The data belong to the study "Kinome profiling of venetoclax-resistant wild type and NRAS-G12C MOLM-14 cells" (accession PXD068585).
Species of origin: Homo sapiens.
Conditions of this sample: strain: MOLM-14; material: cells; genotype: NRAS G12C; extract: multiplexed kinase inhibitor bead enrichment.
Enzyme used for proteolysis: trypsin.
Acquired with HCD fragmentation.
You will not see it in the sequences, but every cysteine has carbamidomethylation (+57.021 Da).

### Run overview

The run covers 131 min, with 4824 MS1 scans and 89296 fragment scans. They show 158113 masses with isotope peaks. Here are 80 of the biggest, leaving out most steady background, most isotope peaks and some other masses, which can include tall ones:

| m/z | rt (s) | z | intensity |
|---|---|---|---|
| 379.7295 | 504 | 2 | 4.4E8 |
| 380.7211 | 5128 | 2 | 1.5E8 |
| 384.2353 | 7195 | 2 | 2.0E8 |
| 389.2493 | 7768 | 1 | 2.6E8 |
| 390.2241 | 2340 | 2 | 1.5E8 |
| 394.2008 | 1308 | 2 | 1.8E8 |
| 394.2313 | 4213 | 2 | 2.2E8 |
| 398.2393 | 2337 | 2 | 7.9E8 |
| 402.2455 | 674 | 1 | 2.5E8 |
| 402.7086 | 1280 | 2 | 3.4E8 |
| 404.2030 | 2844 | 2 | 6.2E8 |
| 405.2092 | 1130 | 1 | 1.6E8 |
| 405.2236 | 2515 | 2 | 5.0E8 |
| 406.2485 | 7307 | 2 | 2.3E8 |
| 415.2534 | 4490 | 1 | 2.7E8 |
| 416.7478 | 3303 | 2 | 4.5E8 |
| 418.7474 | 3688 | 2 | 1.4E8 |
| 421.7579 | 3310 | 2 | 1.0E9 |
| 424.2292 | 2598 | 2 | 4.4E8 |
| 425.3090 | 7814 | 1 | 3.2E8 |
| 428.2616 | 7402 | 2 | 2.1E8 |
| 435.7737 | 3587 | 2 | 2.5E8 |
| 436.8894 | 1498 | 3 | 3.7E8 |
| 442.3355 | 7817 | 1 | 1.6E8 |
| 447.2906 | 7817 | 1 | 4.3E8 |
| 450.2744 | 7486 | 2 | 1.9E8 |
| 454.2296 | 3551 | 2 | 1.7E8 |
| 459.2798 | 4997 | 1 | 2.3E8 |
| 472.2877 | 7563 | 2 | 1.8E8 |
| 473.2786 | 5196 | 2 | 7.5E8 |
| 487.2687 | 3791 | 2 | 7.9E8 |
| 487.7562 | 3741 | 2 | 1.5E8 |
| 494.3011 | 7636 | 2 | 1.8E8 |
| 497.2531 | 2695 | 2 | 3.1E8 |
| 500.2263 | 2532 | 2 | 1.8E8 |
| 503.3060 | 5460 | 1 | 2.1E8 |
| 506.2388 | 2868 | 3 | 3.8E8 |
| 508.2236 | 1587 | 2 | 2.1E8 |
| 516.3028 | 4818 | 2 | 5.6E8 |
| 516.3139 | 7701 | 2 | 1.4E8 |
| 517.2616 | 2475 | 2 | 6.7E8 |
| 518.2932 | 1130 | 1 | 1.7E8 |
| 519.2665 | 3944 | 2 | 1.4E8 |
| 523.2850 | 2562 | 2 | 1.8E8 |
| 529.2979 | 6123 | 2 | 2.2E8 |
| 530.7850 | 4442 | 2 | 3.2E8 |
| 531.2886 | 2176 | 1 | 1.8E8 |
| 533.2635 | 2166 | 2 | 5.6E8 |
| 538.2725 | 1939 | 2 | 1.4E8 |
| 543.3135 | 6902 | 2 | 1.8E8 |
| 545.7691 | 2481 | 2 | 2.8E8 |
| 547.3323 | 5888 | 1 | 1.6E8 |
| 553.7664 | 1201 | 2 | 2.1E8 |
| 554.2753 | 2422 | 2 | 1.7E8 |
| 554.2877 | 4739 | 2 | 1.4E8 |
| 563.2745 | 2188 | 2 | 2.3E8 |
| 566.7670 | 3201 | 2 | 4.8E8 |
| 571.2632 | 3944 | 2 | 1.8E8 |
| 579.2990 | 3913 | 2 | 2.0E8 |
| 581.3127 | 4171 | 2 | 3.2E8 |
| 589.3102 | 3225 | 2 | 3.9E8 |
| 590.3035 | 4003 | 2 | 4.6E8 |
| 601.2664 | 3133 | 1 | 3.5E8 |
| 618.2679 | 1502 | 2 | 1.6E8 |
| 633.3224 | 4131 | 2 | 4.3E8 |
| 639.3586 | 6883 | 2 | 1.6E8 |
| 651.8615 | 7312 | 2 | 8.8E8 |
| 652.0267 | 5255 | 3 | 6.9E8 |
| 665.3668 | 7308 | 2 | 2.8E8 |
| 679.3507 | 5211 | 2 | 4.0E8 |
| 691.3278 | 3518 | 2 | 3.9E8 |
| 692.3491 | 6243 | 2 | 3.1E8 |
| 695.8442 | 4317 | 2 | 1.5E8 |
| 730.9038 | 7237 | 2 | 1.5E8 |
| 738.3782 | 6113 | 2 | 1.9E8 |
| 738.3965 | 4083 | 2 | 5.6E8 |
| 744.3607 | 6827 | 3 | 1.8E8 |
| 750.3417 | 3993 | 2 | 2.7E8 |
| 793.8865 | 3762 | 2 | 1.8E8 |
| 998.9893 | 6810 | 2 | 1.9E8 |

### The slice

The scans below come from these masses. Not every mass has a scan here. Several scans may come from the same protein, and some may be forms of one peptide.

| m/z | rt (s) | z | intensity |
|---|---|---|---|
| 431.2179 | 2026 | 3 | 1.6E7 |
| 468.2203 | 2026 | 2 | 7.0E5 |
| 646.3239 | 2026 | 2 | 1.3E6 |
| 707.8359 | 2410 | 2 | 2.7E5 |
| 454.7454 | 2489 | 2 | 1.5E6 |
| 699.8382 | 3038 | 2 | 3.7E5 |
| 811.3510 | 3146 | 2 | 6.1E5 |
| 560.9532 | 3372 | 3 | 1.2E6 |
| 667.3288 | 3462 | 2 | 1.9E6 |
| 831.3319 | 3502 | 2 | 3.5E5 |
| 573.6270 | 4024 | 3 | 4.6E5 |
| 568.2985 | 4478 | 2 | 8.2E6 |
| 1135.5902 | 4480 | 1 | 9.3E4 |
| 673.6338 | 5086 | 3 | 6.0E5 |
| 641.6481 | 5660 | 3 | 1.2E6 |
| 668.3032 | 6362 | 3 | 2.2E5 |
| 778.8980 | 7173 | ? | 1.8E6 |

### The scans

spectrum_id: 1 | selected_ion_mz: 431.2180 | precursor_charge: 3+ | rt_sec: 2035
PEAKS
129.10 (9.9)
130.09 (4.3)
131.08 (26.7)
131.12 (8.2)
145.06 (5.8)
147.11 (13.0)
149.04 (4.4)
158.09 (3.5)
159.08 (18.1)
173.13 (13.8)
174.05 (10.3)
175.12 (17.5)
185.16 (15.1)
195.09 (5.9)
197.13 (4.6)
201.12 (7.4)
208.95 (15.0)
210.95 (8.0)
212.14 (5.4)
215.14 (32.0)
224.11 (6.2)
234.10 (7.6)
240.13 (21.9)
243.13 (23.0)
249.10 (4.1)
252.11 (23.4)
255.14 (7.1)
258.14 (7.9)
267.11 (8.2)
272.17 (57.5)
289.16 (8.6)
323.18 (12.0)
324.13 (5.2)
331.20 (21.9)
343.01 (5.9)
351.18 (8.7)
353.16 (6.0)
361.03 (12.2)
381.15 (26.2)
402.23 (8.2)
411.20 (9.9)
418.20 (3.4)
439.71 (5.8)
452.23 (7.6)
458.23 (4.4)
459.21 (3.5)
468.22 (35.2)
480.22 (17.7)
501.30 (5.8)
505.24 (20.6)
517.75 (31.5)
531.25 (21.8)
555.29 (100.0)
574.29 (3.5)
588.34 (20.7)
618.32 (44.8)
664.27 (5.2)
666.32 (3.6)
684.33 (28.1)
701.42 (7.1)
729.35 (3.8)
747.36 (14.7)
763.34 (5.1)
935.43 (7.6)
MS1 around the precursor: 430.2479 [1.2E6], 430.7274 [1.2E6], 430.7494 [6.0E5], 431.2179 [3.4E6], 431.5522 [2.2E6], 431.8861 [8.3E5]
Shortlist:
1. GSIVGGHEPGEPR	secure
From: Proto-oncogene tyrosine-protein kinase receptor Ret (RET, P07949)
Annotation:
175.12 → y1
272.17 → y2
458.23 → y4
555.29 → y5
684.33 → y6
411.20 → y7(2+)
439.71 → y8(2+)
935.43 → y9
468.22 → y9(2+)
517.75 → y10(2+)
574.29 → y11(2+)
145.06 → b2
258.14 → b3
158.09 → y1-17
255.14 → y2-17
666.32 → y6-18
459.21 → y9-18(2+)
240.13 → b3-18
252.11 → int(GGH)
324.13 → int(GHE)
351.18 → int(VGGH)
381.15 → int(GGHE)

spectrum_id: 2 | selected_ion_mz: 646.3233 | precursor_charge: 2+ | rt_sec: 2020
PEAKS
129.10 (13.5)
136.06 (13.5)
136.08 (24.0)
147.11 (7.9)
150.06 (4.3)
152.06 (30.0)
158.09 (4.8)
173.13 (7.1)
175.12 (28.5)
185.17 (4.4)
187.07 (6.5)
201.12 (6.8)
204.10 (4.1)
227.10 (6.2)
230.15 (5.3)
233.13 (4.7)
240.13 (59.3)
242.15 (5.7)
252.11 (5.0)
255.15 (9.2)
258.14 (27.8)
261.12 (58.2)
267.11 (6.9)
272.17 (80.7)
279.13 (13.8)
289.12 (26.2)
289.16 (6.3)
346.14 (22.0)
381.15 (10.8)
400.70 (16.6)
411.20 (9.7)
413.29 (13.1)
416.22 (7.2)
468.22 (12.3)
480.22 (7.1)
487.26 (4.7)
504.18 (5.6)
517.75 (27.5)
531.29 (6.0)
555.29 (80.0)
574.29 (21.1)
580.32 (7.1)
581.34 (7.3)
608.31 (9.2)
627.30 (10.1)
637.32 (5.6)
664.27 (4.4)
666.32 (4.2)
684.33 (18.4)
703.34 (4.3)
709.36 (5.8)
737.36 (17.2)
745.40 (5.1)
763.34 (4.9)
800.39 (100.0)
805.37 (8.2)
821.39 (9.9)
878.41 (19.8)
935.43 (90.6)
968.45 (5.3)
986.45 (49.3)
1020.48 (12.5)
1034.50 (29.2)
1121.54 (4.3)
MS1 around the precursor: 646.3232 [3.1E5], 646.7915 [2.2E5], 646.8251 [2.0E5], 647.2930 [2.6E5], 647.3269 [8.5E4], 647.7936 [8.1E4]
Same neutral mass as scan 1, at another charge and at about the same time. Recurring here: that scan's y2, y5, y6, y7(2+), y9, y9(2+), y10(2+) and y11(2+).
Shortlist:
1. GSIVGGHEPGEPR	secure
From: Proto-oncogene tyrosine-protein kinase receptor Ret (RET, P07949)
Annotation:
175.12 → y1
272.17 → y2
555.29 → y5
684.33 → y6
821.39 → y7
411.20 → y7(2+)
878.41 → y8
935.43 → y9
468.22 → y9(2+)
1034.50 → y10
517.75 → y10(2+)
574.29 → y11(2+)
258.14 → b3
608.31 → b7
737.36 → b8
1020.48 → b11
158.09 → y1-17
255.15 → y2-17
666.32 → y6-18
240.13 → b3-18
230.15 → a3
580.32 → a7
709.36 → a8
637.32 → p-18(2+)
173.13 → int(SI-28)
187.07 → int(GE)
201.12 → int(SI)
227.10 → int(EP)
252.11 → int(GGH)
267.11 → int(HE)
381.15 → int(GGHE)

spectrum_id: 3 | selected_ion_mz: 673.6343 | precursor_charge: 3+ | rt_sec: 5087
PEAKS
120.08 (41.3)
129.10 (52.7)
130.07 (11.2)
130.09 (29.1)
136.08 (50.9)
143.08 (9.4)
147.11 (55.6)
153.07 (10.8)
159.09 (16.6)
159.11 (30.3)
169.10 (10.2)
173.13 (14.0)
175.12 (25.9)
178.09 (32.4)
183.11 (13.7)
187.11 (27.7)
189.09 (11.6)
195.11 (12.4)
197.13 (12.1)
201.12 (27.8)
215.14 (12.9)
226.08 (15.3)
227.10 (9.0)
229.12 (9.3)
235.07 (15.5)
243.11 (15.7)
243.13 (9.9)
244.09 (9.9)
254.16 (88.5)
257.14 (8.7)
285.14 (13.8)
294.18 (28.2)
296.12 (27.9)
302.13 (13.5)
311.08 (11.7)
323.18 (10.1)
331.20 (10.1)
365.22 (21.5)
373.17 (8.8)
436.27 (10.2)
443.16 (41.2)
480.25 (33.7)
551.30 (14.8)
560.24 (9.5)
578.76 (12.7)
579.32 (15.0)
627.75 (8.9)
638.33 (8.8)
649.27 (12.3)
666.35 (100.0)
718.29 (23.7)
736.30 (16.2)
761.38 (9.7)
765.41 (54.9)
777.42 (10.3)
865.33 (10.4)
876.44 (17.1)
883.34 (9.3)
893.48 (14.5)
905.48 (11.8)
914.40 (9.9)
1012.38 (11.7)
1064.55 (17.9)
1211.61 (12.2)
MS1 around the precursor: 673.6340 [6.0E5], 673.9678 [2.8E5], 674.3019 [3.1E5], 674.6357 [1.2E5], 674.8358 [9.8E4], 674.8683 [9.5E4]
Shortlist:
1. RPS(ph)LDSM(ox)ENQVSVDAFK	secure
From: Proto-oncogene tyrosine-protein kinase receptor Ret (RET, P07949)
Annotation:
147.11 → y1
294.18 → y2
365.22 → y3
183.11 → y3(2+)
480.25 → y4
579.32 → y5
666.35 → y6
765.41 → y7
893.48 → y8
254.16 → b2
649.27 → b5
736.30 → b6
883.34 → b7
1012.38 → b8
627.75 → b10(2+)
129.10 → y1-18
130.09 → y1-17
876.44 → y8-17
323.18 → b3-98
436.27 → b4-98
551.30 → b5-98
638.33 → b6-98
718.29 → b6-18
865.33 → b7-18
914.40 → b8-98
578.76 → b10-98(2+)
159.11 → int(VS-28)
169.10 → int(VS-18)
187.11 → int(VS)
201.12 → int(LD-28)
226.08 → int(EN-18)
229.12 → int(LD)
235.07 → int(SM(ox))
243.11 → int(NQ)
244.09 → int(EN)
302.13 → int(SVD)
373.17 → int(SVDA)
120.08 → imm. F

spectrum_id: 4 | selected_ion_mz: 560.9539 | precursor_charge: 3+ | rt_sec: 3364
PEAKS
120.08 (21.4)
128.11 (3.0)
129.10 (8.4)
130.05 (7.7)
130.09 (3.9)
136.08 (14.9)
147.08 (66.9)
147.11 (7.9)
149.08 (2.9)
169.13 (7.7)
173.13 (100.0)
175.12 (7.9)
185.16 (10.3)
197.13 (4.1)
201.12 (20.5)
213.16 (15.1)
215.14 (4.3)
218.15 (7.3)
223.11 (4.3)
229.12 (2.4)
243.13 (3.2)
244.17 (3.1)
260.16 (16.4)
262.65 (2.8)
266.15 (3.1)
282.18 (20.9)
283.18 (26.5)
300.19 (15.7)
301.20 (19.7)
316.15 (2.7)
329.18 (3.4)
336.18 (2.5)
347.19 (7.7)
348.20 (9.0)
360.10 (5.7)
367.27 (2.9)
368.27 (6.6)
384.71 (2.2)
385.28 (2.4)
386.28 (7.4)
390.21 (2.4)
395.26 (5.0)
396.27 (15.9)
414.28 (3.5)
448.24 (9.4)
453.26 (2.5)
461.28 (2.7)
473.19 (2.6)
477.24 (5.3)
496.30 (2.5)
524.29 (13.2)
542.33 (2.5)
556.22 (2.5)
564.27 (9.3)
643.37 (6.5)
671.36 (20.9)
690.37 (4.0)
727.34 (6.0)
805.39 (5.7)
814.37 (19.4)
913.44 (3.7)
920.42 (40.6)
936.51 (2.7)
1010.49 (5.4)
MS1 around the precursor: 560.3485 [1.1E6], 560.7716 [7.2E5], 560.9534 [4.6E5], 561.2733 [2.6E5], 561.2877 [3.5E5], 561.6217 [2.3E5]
Shortlist:
1. RPAQAFPVSYSSSGAR	secure
From: Proto-oncogene tyrosine-protein kinase receptor Ret (RET, P07949)
Annotation:
175.12 → y1
390.21 → y4
477.24 → y5
564.27 → y6
727.34 → y7
814.37 → y8
913.44 → y9
1010.49 → y10
453.26 → b4
524.29 → b5
262.65 → b5(2+)
671.36 → b6
336.18 → b6(2+)
384.71 → b7(2+)
936.51 → b9-18
496.30 → a5
643.37 → a6
120.08 → imm. F
136.08 → imm. Y

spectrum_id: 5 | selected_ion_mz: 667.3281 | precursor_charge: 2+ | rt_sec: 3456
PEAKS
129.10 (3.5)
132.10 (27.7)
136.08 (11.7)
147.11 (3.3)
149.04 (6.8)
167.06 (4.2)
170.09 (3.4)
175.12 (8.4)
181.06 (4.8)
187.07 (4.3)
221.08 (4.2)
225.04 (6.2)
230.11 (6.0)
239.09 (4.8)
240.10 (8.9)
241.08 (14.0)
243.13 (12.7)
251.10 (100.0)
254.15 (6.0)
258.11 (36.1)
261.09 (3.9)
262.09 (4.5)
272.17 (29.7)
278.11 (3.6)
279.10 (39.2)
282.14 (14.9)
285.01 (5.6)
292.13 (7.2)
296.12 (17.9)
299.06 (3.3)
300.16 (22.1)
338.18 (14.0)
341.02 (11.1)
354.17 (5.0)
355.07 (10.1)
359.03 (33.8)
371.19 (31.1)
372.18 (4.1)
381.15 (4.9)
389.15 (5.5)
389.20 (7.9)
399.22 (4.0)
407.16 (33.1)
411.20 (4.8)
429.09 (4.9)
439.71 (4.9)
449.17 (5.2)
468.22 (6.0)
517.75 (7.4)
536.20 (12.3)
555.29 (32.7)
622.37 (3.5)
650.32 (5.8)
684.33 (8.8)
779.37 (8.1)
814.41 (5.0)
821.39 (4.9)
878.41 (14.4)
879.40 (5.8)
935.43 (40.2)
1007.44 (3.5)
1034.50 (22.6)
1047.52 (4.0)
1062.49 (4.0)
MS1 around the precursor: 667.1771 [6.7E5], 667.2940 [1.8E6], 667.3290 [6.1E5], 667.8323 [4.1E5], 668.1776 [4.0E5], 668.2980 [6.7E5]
Shortlist:
1. (ac)-GSIVGGHEPGEPR	uncertain
From: Proto-oncogene tyrosine-protein kinase receptor Ret (RET, P07949), if the peptide is right
Annotation:
175.12 → y1
272.17 → y2
555.29 → y5
684.33 → y6
821.39 → y7
411.20 → y7(2+)
878.41 → y8
439.71 → y8(2+)
935.43 → y9
468.22 → y9(2+)
1034.50 → y10
517.75 → y10(2+)
187.07 → b2
300.16 → b3
399.22 → b4
650.32 → b7
779.37 → b8
1062.49 → b11
282.14 → b3-18
381.15 → int(GGHE)

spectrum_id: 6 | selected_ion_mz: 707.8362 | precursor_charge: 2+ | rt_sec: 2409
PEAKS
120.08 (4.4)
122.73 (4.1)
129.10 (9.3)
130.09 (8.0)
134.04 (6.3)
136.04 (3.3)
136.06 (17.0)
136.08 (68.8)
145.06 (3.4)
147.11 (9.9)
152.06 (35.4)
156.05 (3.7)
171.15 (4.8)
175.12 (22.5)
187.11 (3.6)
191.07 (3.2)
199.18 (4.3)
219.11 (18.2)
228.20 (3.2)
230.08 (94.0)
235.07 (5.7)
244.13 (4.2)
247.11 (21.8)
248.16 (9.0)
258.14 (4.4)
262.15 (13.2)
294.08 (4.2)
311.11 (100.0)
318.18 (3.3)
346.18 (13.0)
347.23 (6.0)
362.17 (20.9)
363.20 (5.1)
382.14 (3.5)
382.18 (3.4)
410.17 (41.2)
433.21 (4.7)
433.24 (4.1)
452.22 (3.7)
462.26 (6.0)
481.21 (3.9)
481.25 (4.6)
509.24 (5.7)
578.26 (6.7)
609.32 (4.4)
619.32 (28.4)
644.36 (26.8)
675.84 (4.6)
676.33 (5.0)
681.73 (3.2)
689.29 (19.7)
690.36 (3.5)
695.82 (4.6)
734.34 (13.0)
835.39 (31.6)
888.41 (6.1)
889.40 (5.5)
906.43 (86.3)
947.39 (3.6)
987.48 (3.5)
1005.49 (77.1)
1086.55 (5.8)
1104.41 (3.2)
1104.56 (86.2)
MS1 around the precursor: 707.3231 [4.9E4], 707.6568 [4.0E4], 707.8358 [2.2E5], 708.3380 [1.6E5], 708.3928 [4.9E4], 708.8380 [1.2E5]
Shortlist:
1. YM(ox)VVATDQQTSR	secure
From: Proto-oncogene tyrosine-protein kinase receptor Ret (RET, P07949)
Annotation:
175.12 → y1
262.15 → y2
363.20 → y3
619.32 → y5
734.34 → y6
835.39 → y7
906.43 → y8
1005.49 → y9
1104.56 → y10
311.11 → b2
410.17 → b3
509.24 → b4
888.41 → y8-18
889.40 → y8-17
987.48 → y9-18
1086.55 → y10-18
247.11 → b2-64
346.18 → b3-64
382.18 → a3
481.25 → a4
675.84 → p-64(2+)
136.08 → imm. Y
676.33 → p-64(2+) iso1

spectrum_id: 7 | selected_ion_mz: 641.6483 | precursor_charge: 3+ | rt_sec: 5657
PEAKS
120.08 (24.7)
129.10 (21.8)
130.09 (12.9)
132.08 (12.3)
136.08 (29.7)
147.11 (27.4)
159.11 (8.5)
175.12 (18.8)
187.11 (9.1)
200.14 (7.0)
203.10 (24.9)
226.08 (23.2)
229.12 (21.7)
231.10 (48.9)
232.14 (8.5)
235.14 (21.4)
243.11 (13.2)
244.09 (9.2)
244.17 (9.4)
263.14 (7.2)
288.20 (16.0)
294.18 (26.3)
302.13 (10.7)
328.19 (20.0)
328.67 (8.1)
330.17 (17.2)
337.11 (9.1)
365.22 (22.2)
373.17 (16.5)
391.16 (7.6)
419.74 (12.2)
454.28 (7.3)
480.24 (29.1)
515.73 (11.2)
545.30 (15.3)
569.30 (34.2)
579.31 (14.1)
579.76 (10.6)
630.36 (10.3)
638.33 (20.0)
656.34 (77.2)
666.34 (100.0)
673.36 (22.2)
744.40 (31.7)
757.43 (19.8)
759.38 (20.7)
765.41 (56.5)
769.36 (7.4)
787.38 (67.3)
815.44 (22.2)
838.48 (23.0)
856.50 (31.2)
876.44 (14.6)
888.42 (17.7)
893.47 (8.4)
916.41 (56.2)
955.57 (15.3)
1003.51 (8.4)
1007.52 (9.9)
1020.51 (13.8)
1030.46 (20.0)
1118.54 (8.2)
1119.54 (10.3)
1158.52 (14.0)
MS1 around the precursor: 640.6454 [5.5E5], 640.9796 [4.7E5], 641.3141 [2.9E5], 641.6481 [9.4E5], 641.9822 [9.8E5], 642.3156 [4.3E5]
Relative to scan 3, this peptide measures about 95.96 Da lighter. Shared peaks include scan 3's y1, y2, y3, y4, y5, y6, y7 and y8. Moved by the same mass, divided by the ion's charge: that scan's b7 to 787.38, b8 to 916.41, b10(2+) to 579.76.
Shortlist:
1. RPSLDSMENQVSVDAFK	secure
From: Proto-oncogene tyrosine-protein kinase receptor Ret (RET, P07949)
Annotation:
147.11 → y1
294.18 → y2
365.22 → y3
480.24 → y4
579.31 → y5
666.34 → y6
765.41 → y7
893.47 → y8
1007.52 → y9
454.28 → b4
569.30 → b5
656.34 → b6
328.67 → b6(2+)
787.38 → b7
916.41 → b8
1030.46 → b9
515.73 → b9(2+)
1158.52 → b10
579.76 → b10(2+)
129.10 → y1-18
130.09 → y1-17
876.44 → y8-17
1118.54 → y10-18
638.33 → b6-18
769.36 → b7-18
759.38 → a7
888.42 → a8
159.11 → int(VS-28)
187.11 → int(VS)
226.08 → int(EN-18)
243.11 → int(NQ)
244.09 → int(EN)
302.13 → int(SVD)
373.17 → int(SVDA)
120.08 → imm. F
1119.54 → y10-18 iso1
Likely also present: IDVVVNNAGILR, charge 2, m/z 641.88; its peaks: y1 175.12, b2 229.12, y2 288.20, b3 328.19, y7 757.43, y8 856.50, y9 955.57

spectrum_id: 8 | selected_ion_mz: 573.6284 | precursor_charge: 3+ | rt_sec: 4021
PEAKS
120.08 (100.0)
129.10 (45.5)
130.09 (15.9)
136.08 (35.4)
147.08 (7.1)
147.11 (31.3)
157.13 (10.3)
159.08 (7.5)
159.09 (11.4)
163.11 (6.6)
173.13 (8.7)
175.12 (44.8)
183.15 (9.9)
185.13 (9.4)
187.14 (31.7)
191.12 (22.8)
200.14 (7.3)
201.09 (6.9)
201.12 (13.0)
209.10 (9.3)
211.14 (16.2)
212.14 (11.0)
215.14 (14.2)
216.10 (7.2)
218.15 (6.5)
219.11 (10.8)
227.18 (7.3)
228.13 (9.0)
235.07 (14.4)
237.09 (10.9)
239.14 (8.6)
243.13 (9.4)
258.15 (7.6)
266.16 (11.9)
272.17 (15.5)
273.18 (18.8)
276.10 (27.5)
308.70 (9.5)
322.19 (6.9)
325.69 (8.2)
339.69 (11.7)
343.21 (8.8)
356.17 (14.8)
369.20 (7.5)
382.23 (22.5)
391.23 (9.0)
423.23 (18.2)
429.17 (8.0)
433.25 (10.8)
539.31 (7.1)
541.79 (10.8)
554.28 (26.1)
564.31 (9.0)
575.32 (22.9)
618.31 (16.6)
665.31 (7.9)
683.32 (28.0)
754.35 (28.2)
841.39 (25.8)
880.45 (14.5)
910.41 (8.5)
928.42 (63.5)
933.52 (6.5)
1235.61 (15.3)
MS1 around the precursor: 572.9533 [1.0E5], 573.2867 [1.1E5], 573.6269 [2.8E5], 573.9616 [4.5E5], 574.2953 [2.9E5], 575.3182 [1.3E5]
Shortlist:
1. FAHKPPISSAEMTFR	secure
From: Proto-oncogene tyrosine-protein kinase receptor Ret (RET, P07949)
Annotation:
175.12 → y1
322.19 → y2
423.23 → y3
554.28 → y4
683.32 → y5
754.35 → y6
841.39 → y7
928.42 → y8
1235.61 → y11
618.31 → y11(2+)
219.11 → b2
356.17 → b3
339.69 → b6(2+)
665.31 → y5-18
910.41 → y8-18
191.12 → a2
159.08 → int(SA)
173.13 → int(IS-28)
183.15 → int(PI-28)
201.09 → int(AE)
201.12 → int(IS)
209.10 → int(AH)
211.14 → int(PI)
266.16 → int(HK)
120.08 → imm. F

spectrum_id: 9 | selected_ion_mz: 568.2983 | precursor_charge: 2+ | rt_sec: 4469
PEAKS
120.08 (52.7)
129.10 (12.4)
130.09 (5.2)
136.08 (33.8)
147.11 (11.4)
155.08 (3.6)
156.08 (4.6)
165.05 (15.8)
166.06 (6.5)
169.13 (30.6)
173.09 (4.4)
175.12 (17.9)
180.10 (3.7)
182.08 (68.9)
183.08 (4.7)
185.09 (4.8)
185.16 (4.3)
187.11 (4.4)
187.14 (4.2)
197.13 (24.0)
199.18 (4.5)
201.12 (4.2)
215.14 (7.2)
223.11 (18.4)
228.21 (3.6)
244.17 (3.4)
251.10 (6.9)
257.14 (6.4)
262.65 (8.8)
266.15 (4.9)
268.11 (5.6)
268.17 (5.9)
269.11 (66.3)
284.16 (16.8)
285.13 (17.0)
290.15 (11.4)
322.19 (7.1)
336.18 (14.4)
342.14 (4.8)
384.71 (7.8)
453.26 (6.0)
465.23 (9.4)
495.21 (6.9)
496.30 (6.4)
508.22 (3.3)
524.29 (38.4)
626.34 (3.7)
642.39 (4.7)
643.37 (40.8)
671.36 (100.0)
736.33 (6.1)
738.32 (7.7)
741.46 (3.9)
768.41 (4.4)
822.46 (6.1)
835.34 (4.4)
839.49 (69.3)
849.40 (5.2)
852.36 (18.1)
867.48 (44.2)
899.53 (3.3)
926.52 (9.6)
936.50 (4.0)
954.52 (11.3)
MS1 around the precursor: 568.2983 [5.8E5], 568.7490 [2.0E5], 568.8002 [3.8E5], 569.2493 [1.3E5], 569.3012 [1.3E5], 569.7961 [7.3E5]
Relative to scan 4, the neutral mass is about 545.26 Da lighter. Recurring here: scan 4's b4, b5, b5(2+), b6, b6(2+) and b7(2+). Shifted by that mass: that scan's y7 to 182.08 (y1 here), y8 to 269.11 (y2 here), y10 to 465.23 (y4 here).
Shortlist:
1. RPAQAFPVSY	secure
From: Proto-oncogene tyrosine-protein kinase receptor Ret (RET, P07949)
Annotation:
182.08 → y1
269.11 → y2
465.23 → y4
453.26 → b4
524.29 → b5
262.65 → b5(2+)
671.36 → b6
336.18 → b6(2+)
768.41 → b7
384.71 → b7(2+)
867.48 → b8
954.52 → b9
251.10 → y2-18
936.50 → b9-18
496.30 → a5
643.37 → a6
839.49 → a8
926.52 → a9
169.13 → int(PV-28)
187.11 → int(VS)
197.13 → int(PV)
266.15 → int(PVS-18)
284.16 → int(PVS)
120.08 → imm. F
136.08 → imm. Y

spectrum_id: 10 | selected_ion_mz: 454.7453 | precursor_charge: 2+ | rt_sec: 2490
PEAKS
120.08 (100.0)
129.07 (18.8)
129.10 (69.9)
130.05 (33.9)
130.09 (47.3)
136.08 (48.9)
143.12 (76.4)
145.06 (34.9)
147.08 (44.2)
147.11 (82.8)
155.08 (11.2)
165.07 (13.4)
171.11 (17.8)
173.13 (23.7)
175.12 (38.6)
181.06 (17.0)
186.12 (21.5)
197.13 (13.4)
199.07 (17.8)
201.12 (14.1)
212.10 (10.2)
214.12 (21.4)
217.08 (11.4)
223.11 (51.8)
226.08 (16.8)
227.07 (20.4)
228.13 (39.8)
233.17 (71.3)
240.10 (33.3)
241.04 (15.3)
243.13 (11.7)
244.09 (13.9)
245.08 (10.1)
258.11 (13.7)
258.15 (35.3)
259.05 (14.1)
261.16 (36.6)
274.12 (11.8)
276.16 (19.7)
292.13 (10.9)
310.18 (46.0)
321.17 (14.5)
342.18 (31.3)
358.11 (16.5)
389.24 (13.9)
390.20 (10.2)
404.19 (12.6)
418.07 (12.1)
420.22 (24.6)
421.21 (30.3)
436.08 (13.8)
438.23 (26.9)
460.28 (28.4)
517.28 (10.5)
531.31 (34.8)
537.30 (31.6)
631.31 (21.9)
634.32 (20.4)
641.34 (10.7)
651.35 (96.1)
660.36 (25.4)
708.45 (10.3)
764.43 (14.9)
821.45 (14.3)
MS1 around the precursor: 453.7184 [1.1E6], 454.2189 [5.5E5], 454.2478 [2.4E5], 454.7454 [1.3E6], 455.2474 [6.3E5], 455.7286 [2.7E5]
Shortlist:
1. SGINVQYK	secure
From: Proto-oncogene tyrosine-protein kinase receptor Ret (RET, P07949)
Annotation:
147.11 → y1
310.18 → y2
438.23 → y3
537.30 → y4
651.35 → y5
764.43 → y6
821.45 → y7
145.06 → b2
258.15 → b3
129.10 → y1-18
130.09 → y1-17
420.22 → y3-18
421.21 → y3-17
634.32 → y5-17
342.18 → int(NVQ)
136.08 → imm. Y

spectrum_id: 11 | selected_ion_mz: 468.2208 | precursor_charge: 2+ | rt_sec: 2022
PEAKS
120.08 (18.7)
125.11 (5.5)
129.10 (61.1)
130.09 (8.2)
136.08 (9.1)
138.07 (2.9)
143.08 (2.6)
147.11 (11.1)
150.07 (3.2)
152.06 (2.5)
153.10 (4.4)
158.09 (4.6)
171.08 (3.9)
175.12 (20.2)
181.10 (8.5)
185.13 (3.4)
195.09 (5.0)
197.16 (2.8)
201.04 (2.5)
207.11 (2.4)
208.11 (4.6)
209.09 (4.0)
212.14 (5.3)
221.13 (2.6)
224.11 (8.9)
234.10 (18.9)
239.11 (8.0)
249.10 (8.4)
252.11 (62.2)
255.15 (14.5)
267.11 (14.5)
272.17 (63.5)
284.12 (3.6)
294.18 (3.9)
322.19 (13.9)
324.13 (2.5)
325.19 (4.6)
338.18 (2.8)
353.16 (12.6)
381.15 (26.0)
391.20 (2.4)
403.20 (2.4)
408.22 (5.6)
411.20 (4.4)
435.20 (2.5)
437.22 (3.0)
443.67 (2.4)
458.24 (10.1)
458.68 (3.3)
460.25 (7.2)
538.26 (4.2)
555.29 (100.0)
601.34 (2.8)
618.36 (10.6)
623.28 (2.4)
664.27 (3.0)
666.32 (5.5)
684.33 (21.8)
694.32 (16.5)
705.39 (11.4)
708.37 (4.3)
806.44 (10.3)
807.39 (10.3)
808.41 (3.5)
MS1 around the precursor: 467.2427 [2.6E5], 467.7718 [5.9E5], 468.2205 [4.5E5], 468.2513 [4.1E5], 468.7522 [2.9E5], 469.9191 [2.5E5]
Relative to scan 2, the neutral mass is about 356.21 Da lighter. The two peak together, so the shorter may have broken off the longer in the ion source. Recurring here: scan 2's y1, y2, y5, y6 and y7(2+). Shifted by that mass: that scan's b7 to 252.11 (b3 here), b8 to 381.15 (b4 here), b11 to 664.27 (b7 here).
Shortlist:
1. GGHEPGEPR	secure
From: Proto-oncogene tyrosine-protein kinase receptor Ret (RET, P07949)
Annotation:
175.12 → y1
272.17 → y2
458.24 → y4
555.29 → y5
684.33 → y6
411.20 → y7(2+)
252.11 → b3
381.15 → b4
664.27 → b7
158.09 → y1-17
255.15 → y2-17
538.26 → y5-17
666.32 → y6-18
234.10 → b3-18
224.11 → a3
353.16 → a4
195.09 → int(GH)
239.11 → int(HE-28)
249.10 → int(HE-18)
267.11 → int(HE)
284.12 → int(EPG)
324.13 → int(GHE)

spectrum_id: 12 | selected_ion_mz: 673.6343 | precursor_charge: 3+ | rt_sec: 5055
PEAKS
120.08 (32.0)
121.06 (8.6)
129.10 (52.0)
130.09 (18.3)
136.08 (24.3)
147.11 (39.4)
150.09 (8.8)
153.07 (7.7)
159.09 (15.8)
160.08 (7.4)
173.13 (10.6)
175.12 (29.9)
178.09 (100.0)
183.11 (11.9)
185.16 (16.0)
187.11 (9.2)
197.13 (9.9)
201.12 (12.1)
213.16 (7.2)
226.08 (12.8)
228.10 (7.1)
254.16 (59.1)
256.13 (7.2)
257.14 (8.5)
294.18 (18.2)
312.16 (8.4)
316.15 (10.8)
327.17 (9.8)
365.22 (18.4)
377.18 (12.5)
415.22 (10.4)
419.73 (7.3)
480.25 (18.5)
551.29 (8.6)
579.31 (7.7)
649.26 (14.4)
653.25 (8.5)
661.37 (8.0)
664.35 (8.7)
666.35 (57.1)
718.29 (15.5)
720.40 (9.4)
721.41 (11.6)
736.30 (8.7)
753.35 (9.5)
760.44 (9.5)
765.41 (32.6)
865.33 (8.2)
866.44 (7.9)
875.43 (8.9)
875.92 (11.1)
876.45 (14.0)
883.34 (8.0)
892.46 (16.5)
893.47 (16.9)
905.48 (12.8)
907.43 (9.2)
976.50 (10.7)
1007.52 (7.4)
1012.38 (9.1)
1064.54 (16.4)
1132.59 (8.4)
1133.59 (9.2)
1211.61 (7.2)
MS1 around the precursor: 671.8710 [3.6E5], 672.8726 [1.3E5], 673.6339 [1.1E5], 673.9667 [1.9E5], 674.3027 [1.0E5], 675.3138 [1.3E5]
Same precursor as scan 3. Shared peaks include that scan's y2, y3, y3(2+), y4, y5, y6, y7 and y8.
Shortlist:
1. RPS(ph)LDSM(ox)ENQVSVDAFK	probable
From: Proto-oncogene tyrosine-protein kinase receptor Ret (RET, P07949)
Annotation:
147.11 → y1
294.18 → y2
365.22 → y3
183.11 → y3(2+)
480.25 → y4
579.31 → y5
666.35 → y6
765.41 → y7
893.47 → y8
1007.52 → y9
254.16 → b2
649.26 → b5
736.30 → b6
883.34 → b7
1012.38 → b8
129.10 → y1-18
130.09 → y1-17
876.45 → y8-17
551.29 → b5-98
718.29 → b6-18
865.33 → b7-18
187.11 → int(VS)
316.15 → int(LDS)
120.08 → imm. F

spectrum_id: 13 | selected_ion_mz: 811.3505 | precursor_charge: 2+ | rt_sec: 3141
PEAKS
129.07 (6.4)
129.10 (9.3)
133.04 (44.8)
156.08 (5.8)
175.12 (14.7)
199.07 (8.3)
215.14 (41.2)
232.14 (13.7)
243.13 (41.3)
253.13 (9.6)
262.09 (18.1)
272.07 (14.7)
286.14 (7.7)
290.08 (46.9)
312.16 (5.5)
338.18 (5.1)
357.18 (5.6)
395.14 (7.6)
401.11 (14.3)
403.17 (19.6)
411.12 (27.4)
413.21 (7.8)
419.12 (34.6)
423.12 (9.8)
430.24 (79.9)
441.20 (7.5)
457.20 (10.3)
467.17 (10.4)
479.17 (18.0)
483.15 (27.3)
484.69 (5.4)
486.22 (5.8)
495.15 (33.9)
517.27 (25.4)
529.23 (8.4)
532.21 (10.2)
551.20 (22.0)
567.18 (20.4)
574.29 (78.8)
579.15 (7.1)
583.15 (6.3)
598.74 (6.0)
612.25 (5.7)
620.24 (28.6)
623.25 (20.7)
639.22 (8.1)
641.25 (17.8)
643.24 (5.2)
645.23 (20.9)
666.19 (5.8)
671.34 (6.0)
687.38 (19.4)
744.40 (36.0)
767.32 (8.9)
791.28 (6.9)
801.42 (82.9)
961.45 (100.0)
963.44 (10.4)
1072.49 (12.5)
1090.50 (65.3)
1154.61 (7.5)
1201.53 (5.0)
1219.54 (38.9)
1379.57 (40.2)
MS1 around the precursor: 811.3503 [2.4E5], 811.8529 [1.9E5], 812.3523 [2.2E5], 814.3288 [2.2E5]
Shortlist:
1. LECEECGGLGSPTGR	secure
From: Proto-oncogene tyrosine-protein kinase receptor Ret (RET, P07949)
Annotation:
175.12 → y1
232.14 → y2
430.24 → y4
517.27 → y5
574.29 → y6
687.38 → y7
744.40 → y8
801.42 → y9
961.45 → y10
1090.50 → y11
1219.54 → y12
1379.57 → y13
243.13 → b2
403.17 → b3
532.21 → b4
413.21 → y4-17
1072.49 → y11-18
1201.53 → y12-18
643.24 → b5-18
215.14 → a2
262.09 → int(EC-28)
272.07 → int(EC-18)
286.14 → int(SPT)
290.08 → int(EC)
401.11 → int(ECE-18)
419.12 → int(ECE)
579.15 → int(CEEC)
133.04 → imm. C(cam)

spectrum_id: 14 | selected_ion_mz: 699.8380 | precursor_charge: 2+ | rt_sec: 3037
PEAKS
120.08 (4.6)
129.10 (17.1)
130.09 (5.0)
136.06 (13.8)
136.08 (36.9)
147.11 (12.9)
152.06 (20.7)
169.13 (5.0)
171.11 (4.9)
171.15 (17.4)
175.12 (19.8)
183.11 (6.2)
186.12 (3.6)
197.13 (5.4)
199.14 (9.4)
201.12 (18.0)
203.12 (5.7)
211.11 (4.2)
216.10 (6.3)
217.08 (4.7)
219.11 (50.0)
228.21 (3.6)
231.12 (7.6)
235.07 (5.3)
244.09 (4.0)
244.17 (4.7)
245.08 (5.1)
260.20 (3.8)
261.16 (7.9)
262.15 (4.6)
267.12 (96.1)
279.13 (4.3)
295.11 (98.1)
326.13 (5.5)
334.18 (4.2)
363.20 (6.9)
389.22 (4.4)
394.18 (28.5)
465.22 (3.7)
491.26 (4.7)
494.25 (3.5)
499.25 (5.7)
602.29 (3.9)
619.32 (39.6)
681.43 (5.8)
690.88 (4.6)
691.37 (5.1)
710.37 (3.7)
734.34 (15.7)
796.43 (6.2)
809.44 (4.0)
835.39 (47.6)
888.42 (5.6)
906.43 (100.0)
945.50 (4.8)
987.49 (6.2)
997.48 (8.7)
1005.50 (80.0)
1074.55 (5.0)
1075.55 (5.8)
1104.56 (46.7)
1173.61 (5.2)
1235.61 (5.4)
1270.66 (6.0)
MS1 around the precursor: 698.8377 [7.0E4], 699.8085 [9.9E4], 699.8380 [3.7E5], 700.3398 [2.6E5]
Against scan 6, the neutral mass is about 16.00 Da lighter. Shared peaks include scan 6's y2, y3, y5, y6, y7, y8, y9 and y10. Shifted by that mass: scan 6's b2 to 295.11, b3 to 394.18.
Shortlist:
1. YMVVATDQQTSR	secure
From: Proto-oncogene tyrosine-protein kinase receptor Ret (RET, P07949)
Annotation:
175.12 → y1
262.15 → y2
363.20 → y3
491.26 → y4
619.32 → y5
734.34 → y6
835.39 → y7
906.43 → y8
1005.50 → y9
1104.56 → y10
1235.61 → y11
295.11 → b2
394.18 → b3
602.29 → y5-17
888.42 → y8-18
987.49 → y9-18
494.25 → y9-18(2+)
267.12 → a2
171.11 → int(VA)
171.15 → int(VV-28)
199.14 → int(VV)
203.12 → int(MV-28)
216.10 → int(DQ-28)
217.08 → int(TD)
231.12 → int(MV)
244.09 → int(DQ)
136.08 → imm. Y

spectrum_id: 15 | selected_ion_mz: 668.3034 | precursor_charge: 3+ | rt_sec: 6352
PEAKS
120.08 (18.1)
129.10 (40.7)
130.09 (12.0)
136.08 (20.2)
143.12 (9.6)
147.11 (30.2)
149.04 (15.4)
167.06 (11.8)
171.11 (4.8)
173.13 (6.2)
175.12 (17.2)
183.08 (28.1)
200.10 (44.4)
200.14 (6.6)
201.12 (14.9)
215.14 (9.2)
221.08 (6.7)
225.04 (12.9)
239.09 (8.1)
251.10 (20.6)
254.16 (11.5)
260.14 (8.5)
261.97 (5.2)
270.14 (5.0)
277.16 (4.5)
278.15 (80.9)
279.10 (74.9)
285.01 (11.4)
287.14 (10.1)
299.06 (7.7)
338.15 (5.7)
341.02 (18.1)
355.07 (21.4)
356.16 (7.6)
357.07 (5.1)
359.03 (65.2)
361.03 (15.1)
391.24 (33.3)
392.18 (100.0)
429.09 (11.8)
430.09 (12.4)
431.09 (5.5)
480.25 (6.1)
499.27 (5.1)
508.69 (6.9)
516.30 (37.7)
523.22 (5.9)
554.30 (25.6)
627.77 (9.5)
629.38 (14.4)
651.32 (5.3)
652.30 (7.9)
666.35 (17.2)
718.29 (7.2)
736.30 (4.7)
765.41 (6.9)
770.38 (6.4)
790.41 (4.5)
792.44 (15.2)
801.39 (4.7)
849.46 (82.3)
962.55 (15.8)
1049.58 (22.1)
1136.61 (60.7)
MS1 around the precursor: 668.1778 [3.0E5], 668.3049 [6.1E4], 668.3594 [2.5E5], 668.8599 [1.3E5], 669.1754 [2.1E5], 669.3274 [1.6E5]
Shortlist:
1. RPS(ph)LDSMENQVSVDAFK	uncertain
2. RPSLDS(ph)MENQVSVDAFK	outside chance
Too few site-determining ions to place the modification firmly.
From: Proto-oncogene tyrosine-protein kinase receptor Ret (RET, P07949), if the peptide is right
Annotation, taking the likeliest candidate:
147.11 → y1
480.25 → y4
666.35 → y6
765.41 → y7
254.16 → b2
736.30 → b6
129.10 → y1-18
130.09 → y1-17
277.16 → y2-17
718.29 → b6-18
120.08 → imm. F

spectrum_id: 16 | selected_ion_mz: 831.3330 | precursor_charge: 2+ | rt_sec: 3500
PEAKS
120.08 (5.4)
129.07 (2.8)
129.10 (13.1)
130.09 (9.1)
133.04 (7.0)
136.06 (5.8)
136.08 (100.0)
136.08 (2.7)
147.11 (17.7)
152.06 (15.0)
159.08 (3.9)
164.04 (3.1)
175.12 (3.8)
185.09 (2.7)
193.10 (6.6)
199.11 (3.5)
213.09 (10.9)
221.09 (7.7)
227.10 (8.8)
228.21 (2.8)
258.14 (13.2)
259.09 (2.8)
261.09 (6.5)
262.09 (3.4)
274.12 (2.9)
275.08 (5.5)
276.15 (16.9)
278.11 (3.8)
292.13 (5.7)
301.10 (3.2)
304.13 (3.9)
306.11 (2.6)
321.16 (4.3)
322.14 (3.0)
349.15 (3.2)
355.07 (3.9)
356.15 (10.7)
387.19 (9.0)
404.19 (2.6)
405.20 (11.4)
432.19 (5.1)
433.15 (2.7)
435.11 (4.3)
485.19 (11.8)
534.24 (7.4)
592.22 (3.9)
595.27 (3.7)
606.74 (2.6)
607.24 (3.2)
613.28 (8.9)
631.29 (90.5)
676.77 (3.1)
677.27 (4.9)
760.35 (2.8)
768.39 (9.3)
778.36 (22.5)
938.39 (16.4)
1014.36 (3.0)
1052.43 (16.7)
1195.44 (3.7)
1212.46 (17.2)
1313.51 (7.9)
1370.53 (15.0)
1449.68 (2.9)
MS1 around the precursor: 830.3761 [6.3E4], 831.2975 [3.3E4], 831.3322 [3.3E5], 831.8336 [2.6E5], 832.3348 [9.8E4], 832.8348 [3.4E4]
Shortlist:
1. AGYGTCNCFPEEEK	secure
From: Proto-oncogene tyrosine-protein kinase receptor Ret (RET, P07949)
Annotation:
147.11 → y1
276.15 → y2
405.20 → y3
534.24 → y4
631.29 → y5
778.36 → y6
938.39 → y7
1052.43 → y8
1212.46 → y9
606.74 → y9(2+)
1313.51 → y10
1370.53 → y11
129.07 → b2
292.13 → b3
349.15 → b4
129.10 → y1-18
130.09 → y1-17
258.14 → y2-18
387.19 → y3-18
613.28 → y5-18
760.35 → y6-18
1195.44 → y9-17
676.77 → y11-18(2+)
274.12 → b3-18
432.19 → b5-18
592.22 → b6-18
321.16 → a4
159.08 → int(GT)
193.10 → int(GY-28)
199.11 → int(PE-28)
221.09 → int(GY)
227.10 → int(PE)
259.09 → int(EE)
262.09 → int(TC)
275.08 → int(CN)
278.11 → int(GYG)
304.13 → int(YGT-18)
322.14 → int(YGT)
356.15 → int(PEE)
433.15 → int(GTCN)
435.11 → int(CNC)
485.19 → int(PEEE)
120.08 → imm. F
133.04 → imm. C(cam)
136.08 → imm. Y
607.24 → y9(2+) iso1
677.27 → y11-18(2+) iso1

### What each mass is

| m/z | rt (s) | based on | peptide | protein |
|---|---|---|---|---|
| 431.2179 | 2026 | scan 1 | GSIVGGHEPGEPR | RET |
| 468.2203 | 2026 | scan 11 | GGHEPGEPR | RET |
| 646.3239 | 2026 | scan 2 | GSIVGGHEPGEPR | RET |
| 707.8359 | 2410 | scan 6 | YM(ox)VVATDQQTSR | RET |
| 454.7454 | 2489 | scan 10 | SGINVQYK | RET |
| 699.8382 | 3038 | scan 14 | YMVVATDQQTSR | RET |
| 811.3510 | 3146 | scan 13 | LECEECGGLGSPTGR | RET |
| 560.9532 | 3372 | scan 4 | RPAQAFPVSYSSSGAR | RET |
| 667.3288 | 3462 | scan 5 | (ac)-GSIVGGHEPGEPR (only a guess) | RET, if the peptide is right |
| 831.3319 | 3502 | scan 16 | AGYGTCNCFPEEEK | RET |
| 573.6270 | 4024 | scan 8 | FAHKPPISSAEMTFR | RET |
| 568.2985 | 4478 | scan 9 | RPAQAFPVSY | RET |
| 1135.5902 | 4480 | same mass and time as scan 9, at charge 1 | RPAQAFPVSY | RET |
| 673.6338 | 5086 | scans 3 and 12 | RPS(ph)LDSM(ox)ENQVSVDAFK | RET |
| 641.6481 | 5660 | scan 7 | RPSLDSMENQVSVDAFK | RET |
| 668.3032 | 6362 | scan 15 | RPS(ph)LDSMENQVSVDAFK (only a guess) | RET, if the peptide is right |
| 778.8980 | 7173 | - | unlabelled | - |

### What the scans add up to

- Scans 1, 2, 3, 4, 6, 7, 8, 9, 10, 11, 12, 13, 14 and 16: 10 peptides of Proto-oncogene tyrosine-protein kinase receptor Ret (RET, P07949). These scans cover residues 434-441, 483-494, 526-540, 588-600, 604-617 and 663-710 of its 1114 residues. Scans 5 and 15 may belong here too.